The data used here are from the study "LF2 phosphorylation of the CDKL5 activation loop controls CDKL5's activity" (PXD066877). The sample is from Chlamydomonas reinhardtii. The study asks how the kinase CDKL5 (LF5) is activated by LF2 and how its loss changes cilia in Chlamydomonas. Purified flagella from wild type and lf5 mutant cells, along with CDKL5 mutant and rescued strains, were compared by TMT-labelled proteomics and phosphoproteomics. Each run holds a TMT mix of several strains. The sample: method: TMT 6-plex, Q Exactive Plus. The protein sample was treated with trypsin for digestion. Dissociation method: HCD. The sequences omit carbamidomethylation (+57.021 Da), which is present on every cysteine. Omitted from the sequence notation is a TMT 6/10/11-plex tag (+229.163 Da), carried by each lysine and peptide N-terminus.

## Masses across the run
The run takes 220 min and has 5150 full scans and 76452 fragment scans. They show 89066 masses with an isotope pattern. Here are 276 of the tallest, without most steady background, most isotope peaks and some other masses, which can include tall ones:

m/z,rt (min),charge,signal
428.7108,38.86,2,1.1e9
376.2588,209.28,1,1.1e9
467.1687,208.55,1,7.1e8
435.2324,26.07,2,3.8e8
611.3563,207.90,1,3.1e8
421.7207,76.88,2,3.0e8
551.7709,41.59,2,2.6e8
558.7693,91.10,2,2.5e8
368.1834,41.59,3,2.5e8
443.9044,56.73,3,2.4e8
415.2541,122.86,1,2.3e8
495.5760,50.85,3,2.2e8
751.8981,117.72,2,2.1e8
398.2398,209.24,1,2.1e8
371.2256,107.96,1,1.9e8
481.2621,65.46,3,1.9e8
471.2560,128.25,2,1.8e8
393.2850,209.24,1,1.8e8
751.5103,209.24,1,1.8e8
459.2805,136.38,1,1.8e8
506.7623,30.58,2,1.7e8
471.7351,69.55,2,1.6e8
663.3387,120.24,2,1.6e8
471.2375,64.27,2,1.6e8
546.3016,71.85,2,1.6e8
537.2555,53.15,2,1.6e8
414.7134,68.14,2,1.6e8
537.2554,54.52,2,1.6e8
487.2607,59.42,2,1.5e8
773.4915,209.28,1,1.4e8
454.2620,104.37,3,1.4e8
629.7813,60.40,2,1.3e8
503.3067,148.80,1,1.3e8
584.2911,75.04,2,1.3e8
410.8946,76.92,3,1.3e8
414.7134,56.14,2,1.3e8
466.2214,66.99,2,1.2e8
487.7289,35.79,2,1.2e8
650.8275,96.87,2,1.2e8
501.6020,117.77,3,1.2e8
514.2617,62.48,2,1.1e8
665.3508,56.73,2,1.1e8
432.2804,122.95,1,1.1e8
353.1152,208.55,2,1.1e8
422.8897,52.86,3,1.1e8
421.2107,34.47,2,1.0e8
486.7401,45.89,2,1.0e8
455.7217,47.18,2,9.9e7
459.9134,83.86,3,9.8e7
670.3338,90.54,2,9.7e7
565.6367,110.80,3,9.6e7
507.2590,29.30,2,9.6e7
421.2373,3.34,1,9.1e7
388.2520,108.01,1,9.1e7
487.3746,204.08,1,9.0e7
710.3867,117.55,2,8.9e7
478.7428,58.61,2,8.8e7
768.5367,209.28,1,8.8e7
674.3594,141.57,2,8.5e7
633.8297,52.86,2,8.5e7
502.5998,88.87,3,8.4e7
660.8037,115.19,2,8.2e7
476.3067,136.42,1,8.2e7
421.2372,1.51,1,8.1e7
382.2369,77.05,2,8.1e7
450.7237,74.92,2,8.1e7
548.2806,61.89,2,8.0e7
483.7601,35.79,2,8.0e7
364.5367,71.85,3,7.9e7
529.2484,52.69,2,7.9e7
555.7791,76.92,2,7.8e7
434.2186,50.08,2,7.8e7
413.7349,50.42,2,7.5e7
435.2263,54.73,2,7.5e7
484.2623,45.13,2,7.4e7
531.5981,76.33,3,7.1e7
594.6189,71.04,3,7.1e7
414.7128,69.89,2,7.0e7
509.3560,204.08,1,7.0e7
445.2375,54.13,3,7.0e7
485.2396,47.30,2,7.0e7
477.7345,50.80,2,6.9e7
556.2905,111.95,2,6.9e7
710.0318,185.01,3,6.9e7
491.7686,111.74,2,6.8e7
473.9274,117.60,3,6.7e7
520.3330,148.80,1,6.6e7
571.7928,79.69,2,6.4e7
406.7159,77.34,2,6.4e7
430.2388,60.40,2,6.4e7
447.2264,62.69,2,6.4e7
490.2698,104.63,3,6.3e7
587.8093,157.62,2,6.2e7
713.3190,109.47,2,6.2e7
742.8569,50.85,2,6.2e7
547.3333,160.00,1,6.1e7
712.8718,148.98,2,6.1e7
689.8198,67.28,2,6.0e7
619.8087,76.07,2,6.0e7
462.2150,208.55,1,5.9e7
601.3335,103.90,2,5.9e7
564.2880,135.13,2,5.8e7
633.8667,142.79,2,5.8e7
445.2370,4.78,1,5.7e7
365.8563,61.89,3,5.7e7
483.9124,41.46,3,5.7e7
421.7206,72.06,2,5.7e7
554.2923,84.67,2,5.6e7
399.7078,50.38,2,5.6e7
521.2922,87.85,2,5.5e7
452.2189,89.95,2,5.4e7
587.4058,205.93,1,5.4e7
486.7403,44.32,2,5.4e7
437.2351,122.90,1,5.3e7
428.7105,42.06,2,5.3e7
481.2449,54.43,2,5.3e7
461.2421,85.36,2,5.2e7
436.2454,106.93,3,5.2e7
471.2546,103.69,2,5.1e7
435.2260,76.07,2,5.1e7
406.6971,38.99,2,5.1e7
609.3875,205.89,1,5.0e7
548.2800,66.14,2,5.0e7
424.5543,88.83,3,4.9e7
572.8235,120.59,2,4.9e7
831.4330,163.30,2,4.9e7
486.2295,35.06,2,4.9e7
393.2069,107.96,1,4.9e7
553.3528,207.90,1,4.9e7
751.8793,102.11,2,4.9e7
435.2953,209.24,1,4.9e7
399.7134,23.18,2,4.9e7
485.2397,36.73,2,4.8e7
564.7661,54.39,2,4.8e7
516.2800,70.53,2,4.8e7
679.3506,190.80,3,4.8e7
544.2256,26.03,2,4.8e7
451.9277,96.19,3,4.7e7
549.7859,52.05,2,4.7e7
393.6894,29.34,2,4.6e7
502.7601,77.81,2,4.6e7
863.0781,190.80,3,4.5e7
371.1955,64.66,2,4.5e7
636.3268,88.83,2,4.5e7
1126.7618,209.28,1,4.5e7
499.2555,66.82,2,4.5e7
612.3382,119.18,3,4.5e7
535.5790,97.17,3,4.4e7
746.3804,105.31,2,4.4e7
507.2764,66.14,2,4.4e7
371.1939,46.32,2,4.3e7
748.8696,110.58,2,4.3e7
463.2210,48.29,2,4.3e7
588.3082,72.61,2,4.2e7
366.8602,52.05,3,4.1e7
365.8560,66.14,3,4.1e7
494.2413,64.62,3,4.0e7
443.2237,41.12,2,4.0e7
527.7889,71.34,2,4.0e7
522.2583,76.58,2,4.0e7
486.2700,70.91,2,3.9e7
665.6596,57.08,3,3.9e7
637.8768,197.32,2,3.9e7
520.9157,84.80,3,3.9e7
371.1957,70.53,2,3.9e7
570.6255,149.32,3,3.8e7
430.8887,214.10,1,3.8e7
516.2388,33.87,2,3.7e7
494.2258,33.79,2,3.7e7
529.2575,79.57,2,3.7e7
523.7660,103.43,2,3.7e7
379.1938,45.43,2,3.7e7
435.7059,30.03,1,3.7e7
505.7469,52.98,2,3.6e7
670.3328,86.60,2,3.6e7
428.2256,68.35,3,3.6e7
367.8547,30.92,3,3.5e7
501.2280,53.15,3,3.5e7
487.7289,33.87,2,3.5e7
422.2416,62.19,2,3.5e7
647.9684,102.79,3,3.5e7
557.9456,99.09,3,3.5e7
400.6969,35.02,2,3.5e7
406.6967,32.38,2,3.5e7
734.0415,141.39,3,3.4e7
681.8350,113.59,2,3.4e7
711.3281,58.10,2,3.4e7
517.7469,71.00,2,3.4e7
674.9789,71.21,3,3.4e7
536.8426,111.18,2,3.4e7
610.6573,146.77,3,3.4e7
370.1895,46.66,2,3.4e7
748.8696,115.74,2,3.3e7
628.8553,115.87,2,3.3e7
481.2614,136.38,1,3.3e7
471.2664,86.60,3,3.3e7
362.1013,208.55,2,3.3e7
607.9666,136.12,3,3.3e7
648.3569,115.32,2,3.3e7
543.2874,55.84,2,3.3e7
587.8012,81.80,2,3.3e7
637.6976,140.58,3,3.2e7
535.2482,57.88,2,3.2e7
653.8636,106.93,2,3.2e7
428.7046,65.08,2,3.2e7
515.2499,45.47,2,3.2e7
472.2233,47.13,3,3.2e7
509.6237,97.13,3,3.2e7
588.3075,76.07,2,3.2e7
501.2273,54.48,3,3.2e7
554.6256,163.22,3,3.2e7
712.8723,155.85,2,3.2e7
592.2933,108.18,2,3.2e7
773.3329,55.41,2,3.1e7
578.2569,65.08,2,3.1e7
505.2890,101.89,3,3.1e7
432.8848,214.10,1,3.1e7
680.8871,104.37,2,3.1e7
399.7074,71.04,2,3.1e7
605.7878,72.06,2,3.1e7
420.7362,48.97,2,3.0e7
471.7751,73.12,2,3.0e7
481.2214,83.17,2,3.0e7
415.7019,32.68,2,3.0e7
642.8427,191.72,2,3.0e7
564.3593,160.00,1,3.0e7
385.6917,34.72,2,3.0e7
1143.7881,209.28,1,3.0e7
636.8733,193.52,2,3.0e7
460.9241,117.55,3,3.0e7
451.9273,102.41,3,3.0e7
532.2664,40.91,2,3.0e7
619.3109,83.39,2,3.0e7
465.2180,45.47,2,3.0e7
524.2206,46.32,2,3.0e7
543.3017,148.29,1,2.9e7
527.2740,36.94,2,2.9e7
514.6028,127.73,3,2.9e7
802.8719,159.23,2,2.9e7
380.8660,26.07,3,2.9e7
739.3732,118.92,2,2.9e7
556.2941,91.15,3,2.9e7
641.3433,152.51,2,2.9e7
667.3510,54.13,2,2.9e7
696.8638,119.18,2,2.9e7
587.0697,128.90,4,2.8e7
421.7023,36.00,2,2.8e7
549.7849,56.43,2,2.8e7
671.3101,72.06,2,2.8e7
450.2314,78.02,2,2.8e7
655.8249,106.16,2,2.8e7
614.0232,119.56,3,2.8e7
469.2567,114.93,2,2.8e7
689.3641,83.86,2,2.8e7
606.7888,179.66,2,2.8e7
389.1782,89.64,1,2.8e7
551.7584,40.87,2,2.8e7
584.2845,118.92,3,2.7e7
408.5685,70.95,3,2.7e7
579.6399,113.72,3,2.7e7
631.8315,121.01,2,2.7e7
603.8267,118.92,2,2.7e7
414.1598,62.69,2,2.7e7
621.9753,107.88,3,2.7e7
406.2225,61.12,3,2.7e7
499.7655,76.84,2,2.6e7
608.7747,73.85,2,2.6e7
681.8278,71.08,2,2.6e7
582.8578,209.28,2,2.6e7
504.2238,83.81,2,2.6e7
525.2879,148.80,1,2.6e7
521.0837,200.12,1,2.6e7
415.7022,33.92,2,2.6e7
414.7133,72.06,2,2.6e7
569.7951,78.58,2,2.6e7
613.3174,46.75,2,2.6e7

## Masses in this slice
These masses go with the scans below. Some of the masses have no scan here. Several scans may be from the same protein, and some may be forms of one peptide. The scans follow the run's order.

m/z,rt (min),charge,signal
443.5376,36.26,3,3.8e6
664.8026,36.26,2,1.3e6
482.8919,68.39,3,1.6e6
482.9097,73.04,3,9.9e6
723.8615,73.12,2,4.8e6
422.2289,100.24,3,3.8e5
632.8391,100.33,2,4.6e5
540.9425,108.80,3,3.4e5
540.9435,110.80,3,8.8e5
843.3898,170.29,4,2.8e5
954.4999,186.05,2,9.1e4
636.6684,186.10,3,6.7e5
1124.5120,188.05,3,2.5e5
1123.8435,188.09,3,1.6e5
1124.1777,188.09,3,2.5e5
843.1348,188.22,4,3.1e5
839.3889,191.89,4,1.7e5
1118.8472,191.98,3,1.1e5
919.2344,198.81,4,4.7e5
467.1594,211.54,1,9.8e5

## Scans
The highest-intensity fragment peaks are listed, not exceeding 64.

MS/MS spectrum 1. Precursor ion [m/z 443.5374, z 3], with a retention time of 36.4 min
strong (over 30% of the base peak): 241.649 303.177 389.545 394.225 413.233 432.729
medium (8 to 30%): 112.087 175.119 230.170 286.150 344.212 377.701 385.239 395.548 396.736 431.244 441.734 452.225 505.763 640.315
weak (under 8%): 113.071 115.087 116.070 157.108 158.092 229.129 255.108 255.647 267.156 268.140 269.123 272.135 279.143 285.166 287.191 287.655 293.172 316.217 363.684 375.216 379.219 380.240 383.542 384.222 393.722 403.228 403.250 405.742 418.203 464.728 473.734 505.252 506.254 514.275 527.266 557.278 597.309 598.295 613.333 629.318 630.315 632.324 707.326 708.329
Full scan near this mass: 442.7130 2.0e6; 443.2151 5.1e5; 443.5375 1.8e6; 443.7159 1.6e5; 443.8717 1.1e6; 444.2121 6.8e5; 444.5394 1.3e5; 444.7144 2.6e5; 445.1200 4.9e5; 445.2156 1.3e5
Fragment ions: 303.177 (y2), 413.233 (b3-H3PO4), 175.119 (y1), 286.150 (y2-NH3), 230.170 (intact tag), 112.087 (immonium R-NH3), 344.212 (b2), 158.092 (y1-NH3), 285.166 (y2-H2O), 557.278 (y4-NH3), 316.217 (a2), 418.203 (y3), 287.191 (b1), 464.728 (b7-H3PO4^2), 279.143 (y4-NH3^2), 157.108 (y1-H2O), 287.655 (y4^2)
ID: GGS[Phospho]PM[Oxidation]RDQR - secure, 98%

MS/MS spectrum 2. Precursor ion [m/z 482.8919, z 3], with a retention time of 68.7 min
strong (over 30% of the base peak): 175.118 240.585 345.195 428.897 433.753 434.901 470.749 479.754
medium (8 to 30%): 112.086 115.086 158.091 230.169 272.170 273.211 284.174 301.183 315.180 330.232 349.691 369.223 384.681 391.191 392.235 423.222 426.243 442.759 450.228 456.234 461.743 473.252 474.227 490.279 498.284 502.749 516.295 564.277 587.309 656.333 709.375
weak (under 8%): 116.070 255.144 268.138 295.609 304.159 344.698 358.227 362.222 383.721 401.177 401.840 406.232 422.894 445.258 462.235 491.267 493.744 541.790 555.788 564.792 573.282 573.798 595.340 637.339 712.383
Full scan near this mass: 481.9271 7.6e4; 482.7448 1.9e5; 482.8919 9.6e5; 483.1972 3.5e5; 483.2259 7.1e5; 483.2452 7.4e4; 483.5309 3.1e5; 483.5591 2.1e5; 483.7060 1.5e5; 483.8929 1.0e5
Fragment ions: 345.195 (b1), 175.118 (y1), 479.754 (b6-H3PO4^2), 230.169 (intact tag), 474.227 (y4-CH4SO), 349.691 (b4-H3PO4^2), 112.086 (immonium R-NH3), 391.191 (y3), 587.309 (y5-CH4SO), 158.091 (y1-NH3), 450.228 (precursor-H3PO4^3), 315.180 (b3^2), 502.749 (y8-H3PO4^2), 473.252 (b2), 304.159 (y2), 406.232 (b5-H3PO4^2), 445.258 (a2)
ID: DQRS[Phospho]LM[Oxidation]SER - secure, 99%

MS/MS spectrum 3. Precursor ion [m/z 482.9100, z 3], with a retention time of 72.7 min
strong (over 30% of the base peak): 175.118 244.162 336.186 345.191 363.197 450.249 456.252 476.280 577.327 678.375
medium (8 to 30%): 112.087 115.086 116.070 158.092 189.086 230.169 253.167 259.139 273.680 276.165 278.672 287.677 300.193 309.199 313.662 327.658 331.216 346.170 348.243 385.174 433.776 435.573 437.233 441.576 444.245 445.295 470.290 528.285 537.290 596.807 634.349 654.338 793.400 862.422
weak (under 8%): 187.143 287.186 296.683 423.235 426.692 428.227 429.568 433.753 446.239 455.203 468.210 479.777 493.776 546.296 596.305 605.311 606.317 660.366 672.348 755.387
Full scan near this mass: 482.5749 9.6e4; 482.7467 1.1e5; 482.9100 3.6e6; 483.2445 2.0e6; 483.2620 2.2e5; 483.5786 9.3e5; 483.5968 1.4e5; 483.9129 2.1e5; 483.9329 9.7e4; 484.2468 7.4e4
Fragment ions: 450.249 (precursor-H3PO4^3), 336.186 (b4-H3PO4^2), 175.118 (y1), 363.197 (y3), 678.375 (y6), 476.280 (y4), 577.327 (y5), 244.162 (b2^2), 278.672 (b3-H3PO4^2), 158.092 (y1-NH3), 385.174 (b4^2), 112.087 (immonium R-NH3), 346.170 (y3-NH3), 230.169 (intact tag), 259.139 (y2-NH3), 793.400 (y7), 537.290 (b8-H3PO4^2), 862.422 (y8-H3PO4), 189.086 (internal ST), 437.233 (b6-H3PO4^2), 327.658 (b3^2), 276.165 (y2), 331.216 (b1), 470.290 (b2-NH3), 660.366 (y6-H2O), 493.776 (b7-H3PO4^2), 426.692 (b5-H2O^2)
ID: TRS[Phospho]DTTISTR - secure, 99%

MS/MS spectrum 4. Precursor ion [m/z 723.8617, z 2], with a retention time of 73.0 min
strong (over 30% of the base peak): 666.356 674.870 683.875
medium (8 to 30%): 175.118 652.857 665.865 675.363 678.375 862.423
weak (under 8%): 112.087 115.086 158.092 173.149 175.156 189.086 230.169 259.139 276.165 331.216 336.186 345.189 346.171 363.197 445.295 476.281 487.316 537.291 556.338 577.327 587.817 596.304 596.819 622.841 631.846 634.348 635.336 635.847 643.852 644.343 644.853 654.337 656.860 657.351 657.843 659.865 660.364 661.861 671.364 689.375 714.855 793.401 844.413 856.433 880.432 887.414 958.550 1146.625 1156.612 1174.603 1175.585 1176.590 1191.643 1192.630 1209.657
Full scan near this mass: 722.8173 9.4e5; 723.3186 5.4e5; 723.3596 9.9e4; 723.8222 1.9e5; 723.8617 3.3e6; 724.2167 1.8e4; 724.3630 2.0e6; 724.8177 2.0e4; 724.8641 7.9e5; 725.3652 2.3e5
Same neutral mass as scan 3, at another charge and at about the same time. The peaks in common include scan 3's b1, y1, y2, y3, y4, y5, y6 and y7.
Fragment ions: 674.870 (precursor-H3PO4^2), 175.118 (y1), 678.375 (y6), 862.423 (y8-H3PO4), 671.364 (b4-H3PO4), 230.169 (intact tag), 793.401 (y7), 487.316 (b2), 556.338 (b3-H3PO4), 363.197 (y3), 158.092 (y1-NH3), 112.087 (immonium R-NH3), 346.171 (y3-NH3), 476.281 (y4), 660.364 (y6-H2O), 276.165 (y2), 259.139 (y2-NH3), 587.817 (b9-H3PO4^2), 331.216 (b1), 577.327 (y5), 537.291 (b8-H3PO4^2), 189.086 (internal ST), 345.189 (y3-H2O), 714.855 (precursor-H2O^2)
ID: TRS[Phospho]DTTISTR - secure, 98%

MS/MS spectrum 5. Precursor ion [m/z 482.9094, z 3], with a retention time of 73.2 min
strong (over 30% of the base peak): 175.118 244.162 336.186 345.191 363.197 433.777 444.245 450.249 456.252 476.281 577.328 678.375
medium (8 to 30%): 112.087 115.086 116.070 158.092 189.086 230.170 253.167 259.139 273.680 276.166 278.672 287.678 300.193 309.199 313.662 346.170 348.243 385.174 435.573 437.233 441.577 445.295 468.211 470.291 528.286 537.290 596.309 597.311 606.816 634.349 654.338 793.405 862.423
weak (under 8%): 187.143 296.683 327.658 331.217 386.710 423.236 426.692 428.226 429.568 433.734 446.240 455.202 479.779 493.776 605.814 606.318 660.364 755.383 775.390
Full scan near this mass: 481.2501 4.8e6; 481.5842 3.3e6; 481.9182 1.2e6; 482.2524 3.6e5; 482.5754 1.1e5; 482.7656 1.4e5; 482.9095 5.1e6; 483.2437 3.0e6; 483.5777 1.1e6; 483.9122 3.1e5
The same precursor as scan 3. Recurring here: that scan's b4^2, y1, y2, y3, y4, y5, y6 and y7.
Fragment ions: 450.249 (precursor-H3PO4^3), 175.118 (y1), 336.186 (b4-H3PO4^2), 363.197 (y3), 678.375 (y6), 476.281 (y4), 577.328 (y5), 244.162 (b2^2), 158.092 (y1-NH3), 278.672 (b3-H3PO4^2), 385.174 (b4^2), 230.170 (intact tag), 346.170 (y3-NH3), 112.087 (immonium R-NH3), 537.290 (b8-H3PO4^2), 437.233 (b6-H3PO4^2), 862.423 (y8-H3PO4), 259.139 (y2-NH3), 793.405 (y7), 470.291 (b2-NH3), 276.166 (y2), 189.086 (internal ST), 331.217 (b1), 327.658 (b3^2), 660.364 (y6-H2O), 493.776 (b7-H3PO4^2), 426.692 (b5-H2O^2), 775.390 (y7-H2O), 386.710 (b5-H3PO4^2)
ID: TRS[Phospho]DTTISTR - secure, 99%

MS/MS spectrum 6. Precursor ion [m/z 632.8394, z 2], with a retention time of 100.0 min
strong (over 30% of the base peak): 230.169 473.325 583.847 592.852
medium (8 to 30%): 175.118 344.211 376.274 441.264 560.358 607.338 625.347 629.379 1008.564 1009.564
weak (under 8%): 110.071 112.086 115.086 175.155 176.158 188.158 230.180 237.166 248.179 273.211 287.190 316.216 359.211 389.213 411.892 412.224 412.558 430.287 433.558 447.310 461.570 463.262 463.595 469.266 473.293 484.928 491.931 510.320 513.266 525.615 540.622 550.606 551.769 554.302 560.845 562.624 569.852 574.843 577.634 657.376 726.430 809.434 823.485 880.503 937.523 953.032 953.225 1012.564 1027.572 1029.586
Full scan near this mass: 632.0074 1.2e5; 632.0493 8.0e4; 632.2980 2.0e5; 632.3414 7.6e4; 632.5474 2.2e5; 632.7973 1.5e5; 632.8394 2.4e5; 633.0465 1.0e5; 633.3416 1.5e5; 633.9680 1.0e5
Fragment ions: 583.847 (precursor-H3PO4^2), 230.169 (intact tag), 376.274 (y1), 560.358 (y3), 344.211 (b2), 607.338 (b5-H3PO4), 629.379 (y4-H3PO4), 441.264 (b3), 287.190 (b1), 726.430 (y5-H3PO4), 316.216 (a2), 880.503 (y7-H3PO4), 823.485 (y6-H3PO4)
ID: GGPPS[Phospho]PSK - probable, 95%

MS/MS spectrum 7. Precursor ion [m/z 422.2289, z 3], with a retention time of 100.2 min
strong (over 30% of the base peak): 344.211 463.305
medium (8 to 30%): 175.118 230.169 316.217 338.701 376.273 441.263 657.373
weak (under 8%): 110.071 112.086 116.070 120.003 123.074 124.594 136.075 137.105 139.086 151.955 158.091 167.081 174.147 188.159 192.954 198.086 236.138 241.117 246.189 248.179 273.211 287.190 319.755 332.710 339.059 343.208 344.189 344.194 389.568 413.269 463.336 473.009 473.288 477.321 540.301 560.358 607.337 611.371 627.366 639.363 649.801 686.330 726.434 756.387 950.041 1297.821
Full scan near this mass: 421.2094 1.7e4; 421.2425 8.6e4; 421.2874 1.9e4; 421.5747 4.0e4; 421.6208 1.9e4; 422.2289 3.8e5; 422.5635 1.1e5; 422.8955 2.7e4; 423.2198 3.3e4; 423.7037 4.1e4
The same neutral mass as scan 6, at another charge and at about the same time. Shared peaks include that scan's b1, b2, b3, y1 and y3.
Fragment ions: 344.211 (b2), 463.305 (y2), 230.169 (intact tag), 376.273 (y1), 316.217 (a2), 441.263 (b3), 560.358 (y3), 287.190 (b1), 726.434 (y5-H3PO4), 607.337 (b5-H3PO4), 389.568 (precursor-H3PO4^3), 413.269 (a3)
ID: GGPPS[Phospho]PSK - secure, 99%

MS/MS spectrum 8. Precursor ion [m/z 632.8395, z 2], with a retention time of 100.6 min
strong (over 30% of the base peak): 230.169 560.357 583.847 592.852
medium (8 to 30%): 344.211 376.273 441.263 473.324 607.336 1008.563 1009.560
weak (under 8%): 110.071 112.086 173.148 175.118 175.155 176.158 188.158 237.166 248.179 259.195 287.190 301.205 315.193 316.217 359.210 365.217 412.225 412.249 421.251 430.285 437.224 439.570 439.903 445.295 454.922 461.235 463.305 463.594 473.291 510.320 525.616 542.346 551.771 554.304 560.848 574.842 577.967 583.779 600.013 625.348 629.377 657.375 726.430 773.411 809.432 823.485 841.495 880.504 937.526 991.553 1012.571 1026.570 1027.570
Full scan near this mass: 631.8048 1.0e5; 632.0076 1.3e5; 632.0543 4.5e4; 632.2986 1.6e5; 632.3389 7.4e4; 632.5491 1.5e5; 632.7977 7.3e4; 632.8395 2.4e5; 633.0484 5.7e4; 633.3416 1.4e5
Same precursor as scan 6. The peaks in common include that scan's b1, b2, b3, y1 and y3.
Fragment ions: 583.847 (precursor-H3PO4^2), 230.169 (intact tag), 560.357 (y3), 376.273 (y1), 607.336 (b5-H3PO4), 344.211 (b2), 441.263 (b3), 629.377 (y4-H3PO4), 287.190 (b1), 316.217 (a2), 823.485 (y6-H3PO4), 315.193 (y4-H3PO4^2), 726.430 (y5-H3PO4), 880.504 (y7-H3PO4), 542.346 (y3-H2O), 463.305 (y2), 259.195 (a1), 412.249 (y6-H3PO4^2), 461.235 (y6^2), 445.295 (y2-H2O)
ID: GGPPS[Phospho]PSK - secure, 99%

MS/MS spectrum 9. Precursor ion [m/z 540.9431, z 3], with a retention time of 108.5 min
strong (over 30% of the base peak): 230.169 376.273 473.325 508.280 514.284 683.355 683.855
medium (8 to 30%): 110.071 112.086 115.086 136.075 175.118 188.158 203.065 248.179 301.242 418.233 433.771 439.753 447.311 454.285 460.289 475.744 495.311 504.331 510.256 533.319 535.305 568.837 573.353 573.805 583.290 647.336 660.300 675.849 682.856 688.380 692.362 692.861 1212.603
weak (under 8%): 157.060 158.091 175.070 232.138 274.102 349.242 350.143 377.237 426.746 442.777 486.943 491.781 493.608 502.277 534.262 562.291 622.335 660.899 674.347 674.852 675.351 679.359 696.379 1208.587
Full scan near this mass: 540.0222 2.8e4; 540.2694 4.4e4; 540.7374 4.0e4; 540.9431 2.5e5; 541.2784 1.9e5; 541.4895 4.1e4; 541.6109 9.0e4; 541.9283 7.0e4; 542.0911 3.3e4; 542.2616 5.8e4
Fragment ions: 508.280 (precursor-H3PO4^3), 230.169 (intact tag), 376.273 (y1), 504.331 (y3), 573.353 (y4-H3PO4), 510.256 (b8-H3PO4^2), 475.744 (b7^2), 447.311 (y2), 688.380 (y5-H3PO4), 418.233 (b6^2), 573.805 (y10-H3PO4^2), 535.305 (b3), 112.086 (immonium R-NH3), 679.359 (b5), 349.242 (a1), 622.335 (b4), 377.237 (b1)
ID: FGTSGRDS[Phospho]GAK - secure, 99%

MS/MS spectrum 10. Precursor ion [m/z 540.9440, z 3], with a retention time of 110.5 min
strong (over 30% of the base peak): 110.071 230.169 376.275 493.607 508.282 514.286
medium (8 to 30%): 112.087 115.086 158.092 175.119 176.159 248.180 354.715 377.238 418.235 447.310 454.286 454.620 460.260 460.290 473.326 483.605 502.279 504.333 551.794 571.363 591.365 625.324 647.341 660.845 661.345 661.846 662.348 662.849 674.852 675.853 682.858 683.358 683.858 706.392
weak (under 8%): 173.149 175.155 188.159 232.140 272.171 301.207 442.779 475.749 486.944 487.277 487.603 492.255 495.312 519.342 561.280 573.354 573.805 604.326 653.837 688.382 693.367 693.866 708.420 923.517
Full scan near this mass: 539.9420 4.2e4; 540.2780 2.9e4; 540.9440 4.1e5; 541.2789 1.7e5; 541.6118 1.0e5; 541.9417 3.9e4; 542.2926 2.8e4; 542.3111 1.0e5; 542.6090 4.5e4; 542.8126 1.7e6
The same precursor as scan 9, but 2 min later. A modification may sit on another residue here, which would move the fragments between the two sites. Shared peaks include that scan's b1, y1, y2 and y3.
Fragment ions: 230.169 (intact tag), 508.282 (precursor-H3PO4^3), 376.275 (y1), 504.333 (y3), 591.365 (y4), 447.310 (y2), 661.345 (b5-H3PO4), 460.260 (y7^2), 706.392 (y5), 377.238 (b1), 112.087 (immonium R-NH3), 573.805 (y10-H3PO4^2), 573.354 (y4-H2O), 604.326 (b4-H3PO4), 688.382 (y5-H2O)
ID: FGTS[Phospho]GRDSGAK - favoured, 70% / FGT[Phospho]SGRDSGAK - outside chance, 25%
Localization is not certain.

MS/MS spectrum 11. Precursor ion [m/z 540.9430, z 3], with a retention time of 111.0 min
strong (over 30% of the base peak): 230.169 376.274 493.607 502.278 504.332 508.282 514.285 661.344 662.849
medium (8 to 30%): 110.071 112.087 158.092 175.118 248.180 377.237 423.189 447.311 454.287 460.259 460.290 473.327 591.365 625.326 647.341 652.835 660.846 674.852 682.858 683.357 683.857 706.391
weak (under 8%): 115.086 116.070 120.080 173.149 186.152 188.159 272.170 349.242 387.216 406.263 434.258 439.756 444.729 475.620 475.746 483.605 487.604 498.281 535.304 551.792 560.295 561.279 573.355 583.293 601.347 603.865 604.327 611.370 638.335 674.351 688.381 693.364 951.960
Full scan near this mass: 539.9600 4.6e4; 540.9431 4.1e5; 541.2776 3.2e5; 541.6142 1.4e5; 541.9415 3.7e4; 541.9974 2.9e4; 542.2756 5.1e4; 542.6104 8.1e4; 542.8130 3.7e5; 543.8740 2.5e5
The same precursor as scan 9, but 2 min later. A modification may sit on another residue here, which would move the fragments between the two sites. Shared peaks include scan 9's b1, b3, y1, y2 and y3.
Fragment ions: 230.169 (intact tag), 508.282 (precursor-H3PO4^3), 504.332 (y3), 661.344 (b5-H3PO4), 376.274 (y1), 591.365 (y4), 447.311 (y2), 706.391 (y5), 377.237 (b1), 460.259 (y7^2), 112.087 (immonium R-NH3), 604.327 (b4-H3PO4), 349.242 (a1), 535.304 (b3), 573.355 (y4-H2O), 688.381 (y5-H2O), 434.258 (b2), 120.080 (immonium F), 406.263 (a2)
ID: FGTS[Phospho]GRDSGAK - probable, 95%

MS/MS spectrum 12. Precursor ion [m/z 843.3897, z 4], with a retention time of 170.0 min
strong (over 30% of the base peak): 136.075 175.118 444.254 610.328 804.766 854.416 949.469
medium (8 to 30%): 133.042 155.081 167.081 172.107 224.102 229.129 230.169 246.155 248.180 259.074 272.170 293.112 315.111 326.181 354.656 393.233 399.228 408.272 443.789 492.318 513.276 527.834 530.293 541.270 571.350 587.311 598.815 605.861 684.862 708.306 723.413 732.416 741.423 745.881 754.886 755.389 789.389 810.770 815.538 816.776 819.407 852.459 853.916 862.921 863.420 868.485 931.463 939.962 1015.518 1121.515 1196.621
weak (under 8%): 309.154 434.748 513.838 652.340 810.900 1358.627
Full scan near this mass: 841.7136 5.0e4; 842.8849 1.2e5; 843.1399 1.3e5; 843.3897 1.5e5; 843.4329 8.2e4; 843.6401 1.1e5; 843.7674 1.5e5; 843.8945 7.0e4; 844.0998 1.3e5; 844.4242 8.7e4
Fragment ions: 610.328 (y6-H3PO4), 175.118 (y1), 444.254 (y4), 136.075 (immonium Y), 230.169 (intact tag), 852.459 (y8-H3PO4), 354.656 (y6^2), 587.311 (b3), 530.293 (b2), 708.306 (y6), 393.233 (b1), 723.413 (y7-H3PO4), 1015.518 (y9-H3PO4), 133.042 (immonium C(cam)), 315.111 (internal PGC), 1196.621 (b9), 598.815 (b9^2), 513.276 (y5-H3PO4), 399.228 (b5^2), 246.155 (y2), 229.129 (y2-NH3), 868.485 (b6), 434.748 (b6^2), 309.154 (internal PGPG)
ID: YHGPLAAQEAM[Oxidation]GTESPGPGCYELPS[Phospho]PTAR picked at isotope +1 - probable, 85%

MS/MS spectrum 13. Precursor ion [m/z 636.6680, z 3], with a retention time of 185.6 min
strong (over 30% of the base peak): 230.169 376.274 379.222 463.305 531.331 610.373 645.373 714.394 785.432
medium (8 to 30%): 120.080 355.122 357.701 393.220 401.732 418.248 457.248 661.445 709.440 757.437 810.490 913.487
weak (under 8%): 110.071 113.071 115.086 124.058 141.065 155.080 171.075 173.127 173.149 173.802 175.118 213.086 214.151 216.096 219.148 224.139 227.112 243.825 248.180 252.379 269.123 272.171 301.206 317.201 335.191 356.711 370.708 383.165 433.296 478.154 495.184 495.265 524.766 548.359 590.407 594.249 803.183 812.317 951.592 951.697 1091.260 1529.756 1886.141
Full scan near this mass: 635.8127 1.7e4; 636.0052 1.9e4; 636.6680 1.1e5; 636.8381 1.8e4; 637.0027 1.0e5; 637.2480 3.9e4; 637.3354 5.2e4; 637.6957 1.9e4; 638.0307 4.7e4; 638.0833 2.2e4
Fragment ions: 610.373 (y3), 463.305 (y2), 376.274 (y1), 230.169 (intact tag), 785.432 (b6-H3PO4), 714.394 (b5-H3PO4), 531.331 (b3), 645.373 (b4), 709.440 (y4), 120.080 (immonium F), 418.248 (b2), 810.490 (y5), 913.487 (b7-H3PO4), 317.201 (b1), 216.096 (internal QS)
ID: STLNS[Phospho]AQSTVFSK - secure, 99%

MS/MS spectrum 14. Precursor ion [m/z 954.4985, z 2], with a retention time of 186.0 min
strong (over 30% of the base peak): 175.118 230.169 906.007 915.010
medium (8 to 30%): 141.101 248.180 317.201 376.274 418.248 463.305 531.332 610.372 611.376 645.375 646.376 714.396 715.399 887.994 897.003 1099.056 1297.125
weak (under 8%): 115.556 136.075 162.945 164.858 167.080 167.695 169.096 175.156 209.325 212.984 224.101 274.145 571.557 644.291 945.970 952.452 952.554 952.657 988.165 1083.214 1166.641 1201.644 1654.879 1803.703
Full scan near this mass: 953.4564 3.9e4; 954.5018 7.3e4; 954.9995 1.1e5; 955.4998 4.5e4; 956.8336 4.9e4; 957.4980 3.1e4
Same neutral mass as scan 13, at another charge and at about the same time. Recurring here: scan 13's b1, b2, b3, b4, y1, y2 and y3.
Fragment ions: 230.169 (intact tag), 418.248 (b2), 376.274 (y1), 463.305 (y2), 531.332 (b3), 317.201 (b1), 645.375 (b4), 714.396 (b5-H3PO4), 610.372 (y3)
ID: STLNS[Phospho]AQSTVFSK - favoured, 70% / STLNSAQS[Phospho]TVFSK - outside chance, 15% / STLNSAQST[Phospho]VFSK - outside chance, 10%
Localization is not certain.

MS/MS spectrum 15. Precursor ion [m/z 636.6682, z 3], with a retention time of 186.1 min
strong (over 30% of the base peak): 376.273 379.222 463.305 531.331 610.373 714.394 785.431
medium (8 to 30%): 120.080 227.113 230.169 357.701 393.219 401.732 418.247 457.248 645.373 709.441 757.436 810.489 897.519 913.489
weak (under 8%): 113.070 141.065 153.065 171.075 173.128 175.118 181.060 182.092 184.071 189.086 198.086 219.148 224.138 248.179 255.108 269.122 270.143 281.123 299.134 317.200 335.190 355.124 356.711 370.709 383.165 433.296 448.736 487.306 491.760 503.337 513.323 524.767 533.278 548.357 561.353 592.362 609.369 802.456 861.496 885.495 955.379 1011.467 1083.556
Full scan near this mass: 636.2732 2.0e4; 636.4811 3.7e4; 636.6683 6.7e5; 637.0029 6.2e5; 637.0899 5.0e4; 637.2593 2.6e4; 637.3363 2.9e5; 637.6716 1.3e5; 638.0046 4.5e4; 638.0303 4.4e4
Same precursor as scan 13. Shared peaks include scan 13's b2, b3, b4, y1, y2, y3, y4 and y5.
Fragment ions: 610.373 (y3), 463.305 (y2), 785.431 (b6-H3PO4), 714.394 (b5-H3PO4), 376.273 (y1), 531.331 (b3), 645.373 (b4), 230.169 (intact tag), 709.441 (y4), 418.247 (b2), 913.489 (b7-H3PO4), 897.519 (y6), 120.080 (immonium F), 810.489 (y5), 171.075 (internal ST-H2O), 503.337 (a3), 592.362 (y3-H2O), 317.200 (b1), 513.323 (b3-H2O), 1011.467 (b7), 189.086 (internal ST)
ID: STLNS[Phospho]AQSTVFSK - secure, 99%

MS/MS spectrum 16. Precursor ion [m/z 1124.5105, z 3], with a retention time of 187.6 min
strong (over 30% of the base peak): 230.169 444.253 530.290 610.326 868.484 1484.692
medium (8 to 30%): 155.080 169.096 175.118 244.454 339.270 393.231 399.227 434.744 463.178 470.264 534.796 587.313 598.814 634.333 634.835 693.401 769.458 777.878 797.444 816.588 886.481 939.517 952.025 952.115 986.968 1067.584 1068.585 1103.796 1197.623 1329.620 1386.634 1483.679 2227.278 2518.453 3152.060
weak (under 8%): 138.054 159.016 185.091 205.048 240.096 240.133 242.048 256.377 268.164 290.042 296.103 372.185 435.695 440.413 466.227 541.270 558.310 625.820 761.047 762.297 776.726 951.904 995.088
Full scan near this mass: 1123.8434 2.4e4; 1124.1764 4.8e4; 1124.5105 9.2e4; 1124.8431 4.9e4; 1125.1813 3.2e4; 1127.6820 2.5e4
Fragment ions: 610.326 (y6-H3PO4), 444.253 (y4), 868.484 (b6), 530.290 (b2), 1484.692 (y14-H3PO4 isotope), 230.169 (intact tag), 587.313 (b3), 598.814 (b9^2), 634.835 (b10^2 isotope), 634.333 (b10^2), 393.231 (b1), 939.517 (b7), 1483.679 (y14-H3PO4), 155.080 (internal GP), 434.744 (b6^2), 797.444 (b5), 175.118 (y1), 777.878 (b13-H2O^2), 1068.585 (b8 isotope), 1386.634 (y13-H3PO4), 399.227 (b5^2), 470.264 (b7^2), 1067.584 (b8), 1329.620 (y12-H3PO4), 268.164 (internal GPL), 625.820 (b10-NH3^2), 185.091 (internal SP)
ID: YHGPLAAQEAM[Oxidation]GTESPGPGCYELPS[Phospho]PTAR picked at isotope +2 - secure, 99%

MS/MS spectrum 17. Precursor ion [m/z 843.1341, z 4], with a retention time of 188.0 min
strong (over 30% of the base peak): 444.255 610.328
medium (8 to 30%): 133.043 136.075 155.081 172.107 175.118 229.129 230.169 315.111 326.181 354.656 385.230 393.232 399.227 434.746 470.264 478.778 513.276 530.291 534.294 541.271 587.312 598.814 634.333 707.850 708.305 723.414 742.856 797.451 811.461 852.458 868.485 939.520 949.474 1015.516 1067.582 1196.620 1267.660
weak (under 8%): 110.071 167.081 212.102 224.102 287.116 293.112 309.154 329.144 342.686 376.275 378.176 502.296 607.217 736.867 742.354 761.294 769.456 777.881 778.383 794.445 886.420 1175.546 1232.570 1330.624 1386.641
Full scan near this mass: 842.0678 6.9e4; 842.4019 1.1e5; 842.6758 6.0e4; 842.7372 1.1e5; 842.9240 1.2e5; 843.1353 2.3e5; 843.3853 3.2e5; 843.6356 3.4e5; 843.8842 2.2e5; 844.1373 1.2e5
Fragment ions: 610.328 (y6-H3PO4), 444.255 (y4), 598.814 (b9^2), 868.485 (b6), 634.333 (b10^2), 434.746 (b6^2), 587.312 (b3), 530.291 (b2), 534.294 (b8^2), 136.075 (immonium Y), 939.520 (b7), 175.118 (y1), 155.081 (internal GP), 230.169 (intact tag), 852.458 (y8-H3PO4), 399.227 (b5^2), 1067.582 (b8), 354.656 (y6^2), 315.111 (internal PGC), 797.451 (b5), 470.264 (b7^2), 723.414 (y7-H3PO4), 1015.516 (y9-H3PO4), 1196.620 (b9), 393.232 (b1), 513.276 (y5-H3PO4), 1267.660 (b10), 708.305 (y6), 229.129 (y2-NH3), 133.043 (immonium C(cam)), 707.850 (b11^2), 309.154 (internal PGPG), 778.383 (b13-H2O^2 isotope), 769.456 (a5), 342.686 (b4^2), 293.112 (internal YE), 777.881 (b13-H2O^2), 329.144 (internal AQE), 502.296 (a2), 110.071 (immonium H), 607.217 (internal PGCYE), 1386.641 (y13-H3PO4), 1232.570 (y11-H3PO4), 742.354 (y14-H3PO4^2), 1175.546 (y10-H3PO4), 212.102 (internal GPG)
ID: YHGPLAAQEAM[Oxidation]GTESPGPGCYELPS[Phospho]PTAR - secure, 99%

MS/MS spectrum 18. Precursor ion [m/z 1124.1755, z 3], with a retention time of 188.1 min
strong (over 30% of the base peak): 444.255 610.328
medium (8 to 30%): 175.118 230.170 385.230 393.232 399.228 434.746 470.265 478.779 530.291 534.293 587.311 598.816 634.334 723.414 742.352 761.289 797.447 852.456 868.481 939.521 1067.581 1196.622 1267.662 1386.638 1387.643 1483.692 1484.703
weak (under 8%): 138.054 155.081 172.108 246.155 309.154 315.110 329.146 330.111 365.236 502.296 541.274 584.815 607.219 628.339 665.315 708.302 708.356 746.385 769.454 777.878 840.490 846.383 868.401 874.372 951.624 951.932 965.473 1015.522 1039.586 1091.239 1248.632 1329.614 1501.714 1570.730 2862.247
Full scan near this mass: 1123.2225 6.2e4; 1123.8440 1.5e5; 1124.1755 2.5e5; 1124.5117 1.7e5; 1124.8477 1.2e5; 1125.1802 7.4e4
Fragment ions: 610.328 (y6-H3PO4), 444.255 (y4), 598.816 (b9^2), 939.521 (b7), 434.746 (b6^2), 868.481 (b6), 587.311 (b3), 530.291 (b2), 534.293 (b8^2), 1484.703 (y14-H3PO4 isotope), 797.447 (b5), 470.265 (b7^2), 175.118 (y1), 230.170 (intact tag), 1483.692 (y14-H3PO4), 1067.581 (b8), 1196.622 (b9), 634.334 (b10^2), 393.232 (b1), 742.352 (y14-H3PO4^2), 723.414 (y7-H3PO4), 852.456 (y8-H3PO4), 399.228 (b5^2), 1387.643 (y13-H3PO4 isotope), 1267.662 (b10), 1386.638 (y13-H3PO4), 769.454 (a5), 155.081 (internal GP), 1329.614 (y12-H3PO4), 777.878 (b13-H2O^2), 1015.522 (y9-H3PO4), 246.155 (y2), 315.110 (internal PGC), 309.154 (internal PGPG), 708.302 (y6), 840.490 (a6), 1039.586 (a8), 1570.730 (y15-H3PO4), 502.296 (a2), 607.219 (internal PGCYE), 365.236 (a1), 329.146 (internal AQE), 2862.247 (b25-CH4SO), 665.315 (y12-H3PO4^2)
ID: YHGPLAAQEAM[Oxidation]GTESPGPGCYELPS[Phospho]PTAR picked at isotope +1 - secure, 99%

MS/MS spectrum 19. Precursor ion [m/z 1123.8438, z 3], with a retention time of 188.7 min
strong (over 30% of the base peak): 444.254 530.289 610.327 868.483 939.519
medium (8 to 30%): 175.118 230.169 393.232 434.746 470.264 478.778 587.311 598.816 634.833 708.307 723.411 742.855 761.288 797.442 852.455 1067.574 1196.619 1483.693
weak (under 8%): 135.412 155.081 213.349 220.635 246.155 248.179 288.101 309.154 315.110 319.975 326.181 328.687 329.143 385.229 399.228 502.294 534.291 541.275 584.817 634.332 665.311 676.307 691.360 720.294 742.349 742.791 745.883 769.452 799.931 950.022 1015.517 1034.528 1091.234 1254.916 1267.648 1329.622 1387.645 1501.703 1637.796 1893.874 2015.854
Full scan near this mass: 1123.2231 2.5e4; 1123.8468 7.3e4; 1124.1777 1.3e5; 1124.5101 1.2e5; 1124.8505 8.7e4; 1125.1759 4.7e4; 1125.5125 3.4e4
Same neutral mass as scan 17, in a different charge state. Shared peaks include that scan's b8^2, b9, b9^2, b10, b10^2, y1, y4 and y6.
Fragment ions: 610.327 (y6-H3PO4), 444.254 (y4), 530.289 (b2), 939.519 (b7), 868.483 (b6), 1196.619 (b9), 797.442 (b5), 598.816 (b9^2), 1483.693 (y14-H3PO4), 587.311 (b3), 434.746 (b6^2), 175.118 (y1), 470.264 (b7^2), 708.307 (y6), 230.169 (intact tag), 723.411 (y7-H3PO4), 852.455 (y8-H3PO4), 1067.574 (b8), 634.833 (b10^2 isotope), 393.232 (b1), 634.332 (b10^2), 246.155 (y2), 1267.648 (b10), 769.452 (a5), 399.228 (b5^2), 742.349 (y14-H3PO4^2), 315.110 (internal PGC), 1329.622 (y12-H3PO4), 502.294 (a2), 329.143 (internal AQE), 1637.796 (b14-CH4SO), 1015.517 (y9-H3PO4), 155.081 (internal GP), 534.291 (b8^2), 665.311 (y12-H3PO4^2), 309.154 (internal PGPG), 720.294 (internal PGCYEL)
ID: YHGPLAAQEAM[Oxidation]GTESPGPGCYELPS[Phospho]PTAR - secure, 98%

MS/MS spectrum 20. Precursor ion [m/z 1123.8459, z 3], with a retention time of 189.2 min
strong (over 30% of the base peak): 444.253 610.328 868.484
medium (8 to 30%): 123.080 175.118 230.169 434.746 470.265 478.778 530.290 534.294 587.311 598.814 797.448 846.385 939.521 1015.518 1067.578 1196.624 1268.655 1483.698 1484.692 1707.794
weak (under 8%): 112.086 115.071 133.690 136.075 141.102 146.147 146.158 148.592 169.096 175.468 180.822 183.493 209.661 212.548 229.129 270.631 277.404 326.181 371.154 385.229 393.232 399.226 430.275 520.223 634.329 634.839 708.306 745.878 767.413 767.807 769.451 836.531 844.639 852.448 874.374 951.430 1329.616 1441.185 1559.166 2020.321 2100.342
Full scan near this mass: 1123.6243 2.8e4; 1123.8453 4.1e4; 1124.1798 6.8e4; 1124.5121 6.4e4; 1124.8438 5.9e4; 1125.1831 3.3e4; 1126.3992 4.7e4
The same precursor as scan 19. Shared peaks include scan 19's b8, b8^2, b9, b9^2, b10^2, y1, y4 and y6.
Fragment ions: 610.328 (y6-H3PO4), 444.253 (y4), 868.484 (b6), 175.118 (y1), 534.294 (b8^2), 230.169 (intact tag), 530.290 (b2), 587.311 (b3), 939.521 (b7), 797.448 (b5), 598.814 (b9^2), 434.746 (b6^2), 1196.624 (b9), 1484.692 (y14-H3PO4 isotope), 1067.578 (b8), 1015.518 (y9-H3PO4), 1483.698 (y14-H3PO4), 470.265 (b7^2), 634.329 (b10^2), 769.451 (a5), 1329.616 (y12-H3PO4), 112.086 (immonium R-NH3), 393.232 (b1), 229.129 (y2-NH3), 399.226 (b5^2), 136.075 (immonium Y), 852.448 (y8-H3PO4), 371.154 (internal ESPG), 708.306 (y6)
ID: YHGPLAAQEAM[Oxidation]GTESPGPGCYELPS[Phospho]PTAR - secure, 99%

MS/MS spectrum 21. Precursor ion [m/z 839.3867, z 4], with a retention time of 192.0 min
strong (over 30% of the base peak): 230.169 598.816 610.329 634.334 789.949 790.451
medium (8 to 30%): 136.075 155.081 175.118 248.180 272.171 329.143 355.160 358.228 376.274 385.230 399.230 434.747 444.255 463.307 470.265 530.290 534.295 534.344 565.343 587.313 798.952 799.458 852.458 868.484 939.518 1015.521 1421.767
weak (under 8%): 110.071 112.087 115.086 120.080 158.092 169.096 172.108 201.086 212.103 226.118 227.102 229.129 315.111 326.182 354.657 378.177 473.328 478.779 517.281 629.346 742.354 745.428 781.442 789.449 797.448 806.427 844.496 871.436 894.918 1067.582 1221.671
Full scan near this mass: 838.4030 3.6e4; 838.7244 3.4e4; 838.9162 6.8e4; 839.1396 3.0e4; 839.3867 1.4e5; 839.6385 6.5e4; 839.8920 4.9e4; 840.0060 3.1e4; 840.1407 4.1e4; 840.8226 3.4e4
Fragment ions: 610.329 (y6-H3PO4), 230.169 (intact tag), 634.334 (b10^2), 598.816 (b9^2), 175.118 (y1), 444.255 (y4), 534.295 (b8^2), 434.747 (b6^2), 868.484 (b6), 136.075 (immonium Y), 470.265 (b7^2), 587.313 (b3), 939.518 (b7), 1015.521 (y9-H3PO4), 530.290 (b2), 399.230 (b5^2), 852.458 (y8-H3PO4), 355.160 (y6^2 isotope), 329.143 (internal AQE), 354.657 (y6^2), 110.071 (immonium H), 797.448 (b5), 315.111 (internal PGC), 1067.582 (b8), 212.103 (internal GPG), 229.129 (y2-NH3), 742.354 (y14-H3PO4^2), 158.092 (y1-NH3), 112.087 (immonium R-NH3)
ID: YHGPLAAQEAMGTESPGPGCYELPS[Phospho]PTAR picked at isotope +1 - secure, 99%

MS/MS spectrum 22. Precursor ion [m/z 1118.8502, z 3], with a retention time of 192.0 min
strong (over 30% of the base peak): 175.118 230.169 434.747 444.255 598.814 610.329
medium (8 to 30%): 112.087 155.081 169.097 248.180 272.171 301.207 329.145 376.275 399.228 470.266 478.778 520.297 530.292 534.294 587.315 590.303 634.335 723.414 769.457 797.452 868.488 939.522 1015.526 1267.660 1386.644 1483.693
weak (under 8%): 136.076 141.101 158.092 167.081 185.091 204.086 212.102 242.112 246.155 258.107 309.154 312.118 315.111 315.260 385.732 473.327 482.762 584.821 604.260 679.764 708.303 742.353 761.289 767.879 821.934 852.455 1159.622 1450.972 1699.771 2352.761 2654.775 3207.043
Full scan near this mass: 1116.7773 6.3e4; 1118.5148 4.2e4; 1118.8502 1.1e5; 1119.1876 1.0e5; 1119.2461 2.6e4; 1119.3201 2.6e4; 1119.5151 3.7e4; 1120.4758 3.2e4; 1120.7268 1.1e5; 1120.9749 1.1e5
Fragment ions: 610.329 (y6-H3PO4), 230.169 (intact tag), 598.814 (b9^2), 175.118 (y1), 444.255 (y4), 434.747 (b6^2), 1483.693 (y14-H3PO4), 939.522 (b7), 587.315 (b3), 868.488 (b6), 634.335 (b10^2), 530.292 (b2), 399.228 (b5^2), 534.294 (b8^2), 470.266 (b7^2), 155.081 (internal GP), 112.087 (immonium R-NH3), 797.452 (b5), 1267.660 (b10), 723.414 (y7-H3PO4), 329.145 (internal AQE), 590.303 (b9-NH3^2), 1015.526 (y9-H3PO4), 769.457 (a5), 1386.644 (y13-H3PO4), 246.155 (y2), 742.353 (y14-H3PO4^2), 708.303 (y6), 1699.771 (y16-H3PO4), 258.107 (internal QE), 136.076 (immonium Y), 185.091 (internal SP), 852.455 (y8-H3PO4), 309.154 (internal PGPG), 315.111 (internal PGC), 242.112 (internal SPG), 167.081 (internal SP-H2O), 212.102 (internal GPG), 158.092 (y1-NH3)
ID: YHGPLAAQEAMGTESPGPGCYELPS[Phospho]PTAR picked at isotope +1 - secure, 99%

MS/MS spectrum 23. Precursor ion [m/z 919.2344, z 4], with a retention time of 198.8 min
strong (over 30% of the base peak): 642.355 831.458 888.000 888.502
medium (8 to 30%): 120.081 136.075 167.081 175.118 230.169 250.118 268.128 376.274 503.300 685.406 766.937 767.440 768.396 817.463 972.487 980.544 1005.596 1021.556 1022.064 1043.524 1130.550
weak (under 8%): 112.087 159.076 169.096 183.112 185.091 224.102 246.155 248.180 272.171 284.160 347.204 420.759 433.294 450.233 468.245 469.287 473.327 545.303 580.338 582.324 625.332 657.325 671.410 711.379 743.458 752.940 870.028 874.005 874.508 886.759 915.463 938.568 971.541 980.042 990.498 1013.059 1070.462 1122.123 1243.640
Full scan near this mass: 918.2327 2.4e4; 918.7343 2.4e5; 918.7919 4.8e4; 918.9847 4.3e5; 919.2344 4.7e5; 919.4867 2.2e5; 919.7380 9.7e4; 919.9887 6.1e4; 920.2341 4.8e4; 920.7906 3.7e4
Fragment ions: 888.502 (b12^2 isotope), 831.458 (b11^2), 888.000 (b12^2), 642.355 (y6), 503.300 (b5^2), 685.406 (b9^2), 230.169 (intact tag), 972.487 (y10-H3PO4), 768.396 (y8-H3PO4), 767.440 (b10^2 isotope), 175.118 (y1), 1022.064 (b15-H2O^2 isotope), 766.937 (b10^2), 120.081 (immonium F), 1130.550 (y12-H3PO4), 1043.524 (y11-H3PO4), 1005.596 (b5), 136.075 (immonium Y), 980.544 (b14^2 isotope), 1021.556 (b15-H2O^2), 167.081 (internal PS-H2O), 657.325 (internal PGPIYE), 915.463 (y9-H3PO4), 468.245 (internal PPTTA), 545.303 (y5), 580.338 (b7^2), 246.155 (y2), 185.091 (internal PS), 980.042 (b14^2), 159.076 (internal SA), 625.332 (y6-NH3), 1070.462 (y10), 1243.640 (y13-H3PO4), 347.204 (y3), 112.087 (immonium R-NH3), 711.379 (y7-H3PO4)
ID: ESTTKPGPIYELPSTLSAISAGFGS[Phospho]PPTTAR picked at isotope +2 - secure, 99%

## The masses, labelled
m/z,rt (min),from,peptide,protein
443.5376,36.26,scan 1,GGS[Phospho]PM[Oxidation]RDQR,Uncharacterized protein (A0A2K3D5A7)
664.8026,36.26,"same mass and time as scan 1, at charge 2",GGS[Phospho]PM[Oxidation]RDQR,Uncharacterized protein (A0A2K3D5A7)
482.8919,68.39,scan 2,DQRS[Phospho]LM[Oxidation]SER,Uncharacterized protein (A0A2K3D5A7)
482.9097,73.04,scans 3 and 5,TRS[Phospho]DTTISTR,Uncharacterized protein (A0A2K3D5A7)
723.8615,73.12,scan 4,TRS[Phospho]DTTISTR,Uncharacterized protein (A0A2K3D5A7)
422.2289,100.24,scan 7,GGPPS[Phospho]PSK,Uncharacterized protein (A0A2K3D5A7)
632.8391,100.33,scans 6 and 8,GGPPS[Phospho]PSK,Uncharacterized protein (A0A2K3D5A7)
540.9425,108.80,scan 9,FGTSGRDS[Phospho]GAK,Uncharacterized protein (A0A2K3D5A7)
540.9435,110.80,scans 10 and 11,FGTS[Phospho]GRDSGAK,Uncharacterized protein (A0A2K3D5A7)
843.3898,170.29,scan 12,YHGPLAAQEAM[Oxidation]GTESPGPGCYELPS[Phospho]PTAR picked at isotope +1,Uncharacterized protein (A0A2K3D5A7)
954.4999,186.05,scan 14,STLNS[Phospho]AQSTVFSK (site uncertain),Uncharacterized protein (A0A2K3D5A7)
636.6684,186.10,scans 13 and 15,STLNS[Phospho]AQSTVFSK,Uncharacterized protein (A0A2K3D5A7)
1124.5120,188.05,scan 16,YHGPLAAQEAM[Oxidation]GTESPGPGCYELPS[Phospho]PTAR picked at isotope +2,Uncharacterized protein (A0A2K3D5A7)
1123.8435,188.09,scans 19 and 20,YHGPLAAQEAM[Oxidation]GTESPGPGCYELPS[Phospho]PTAR,Uncharacterized protein (A0A2K3D5A7)
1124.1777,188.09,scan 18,YHGPLAAQEAM[Oxidation]GTESPGPGCYELPS[Phospho]PTAR picked at isotope +1,Uncharacterized protein (A0A2K3D5A7)
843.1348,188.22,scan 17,YHGPLAAQEAM[Oxidation]GTESPGPGCYELPS[Phospho]PTAR,Uncharacterized protein (A0A2K3D5A7)
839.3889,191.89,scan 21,YHGPLAAQEAMGTESPGPGCYELPS[Phospho]PTAR picked at isotope +1,Uncharacterized protein (A0A2K3D5A7)
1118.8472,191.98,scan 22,YHGPLAAQEAMGTESPGPGCYELPS[Phospho]PTAR picked at isotope +1,Uncharacterized protein (A0A2K3D5A7)
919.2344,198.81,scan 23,ESTTKPGPIYELPSTLSAISAGFGS[Phospho]PPTTAR picked at isotope +2,Uncharacterized protein (A0A2K3D5A7)
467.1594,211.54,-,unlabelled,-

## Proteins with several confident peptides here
- Scans 1, 2, 3, 4, 5, 6, 7, 8, 9, 10, 11, 12, 13, 14, 15, 16, 17, 18, 19, 20, 21, 22 and 23: 8 peptides of Uncharacterized protein (CHLRE_12g538050v5, A0A2K3D5A7). These scans cover residues 12-19, 113-143, 151-165, 238-250, 428-466 and 474-484 of its 542 residues.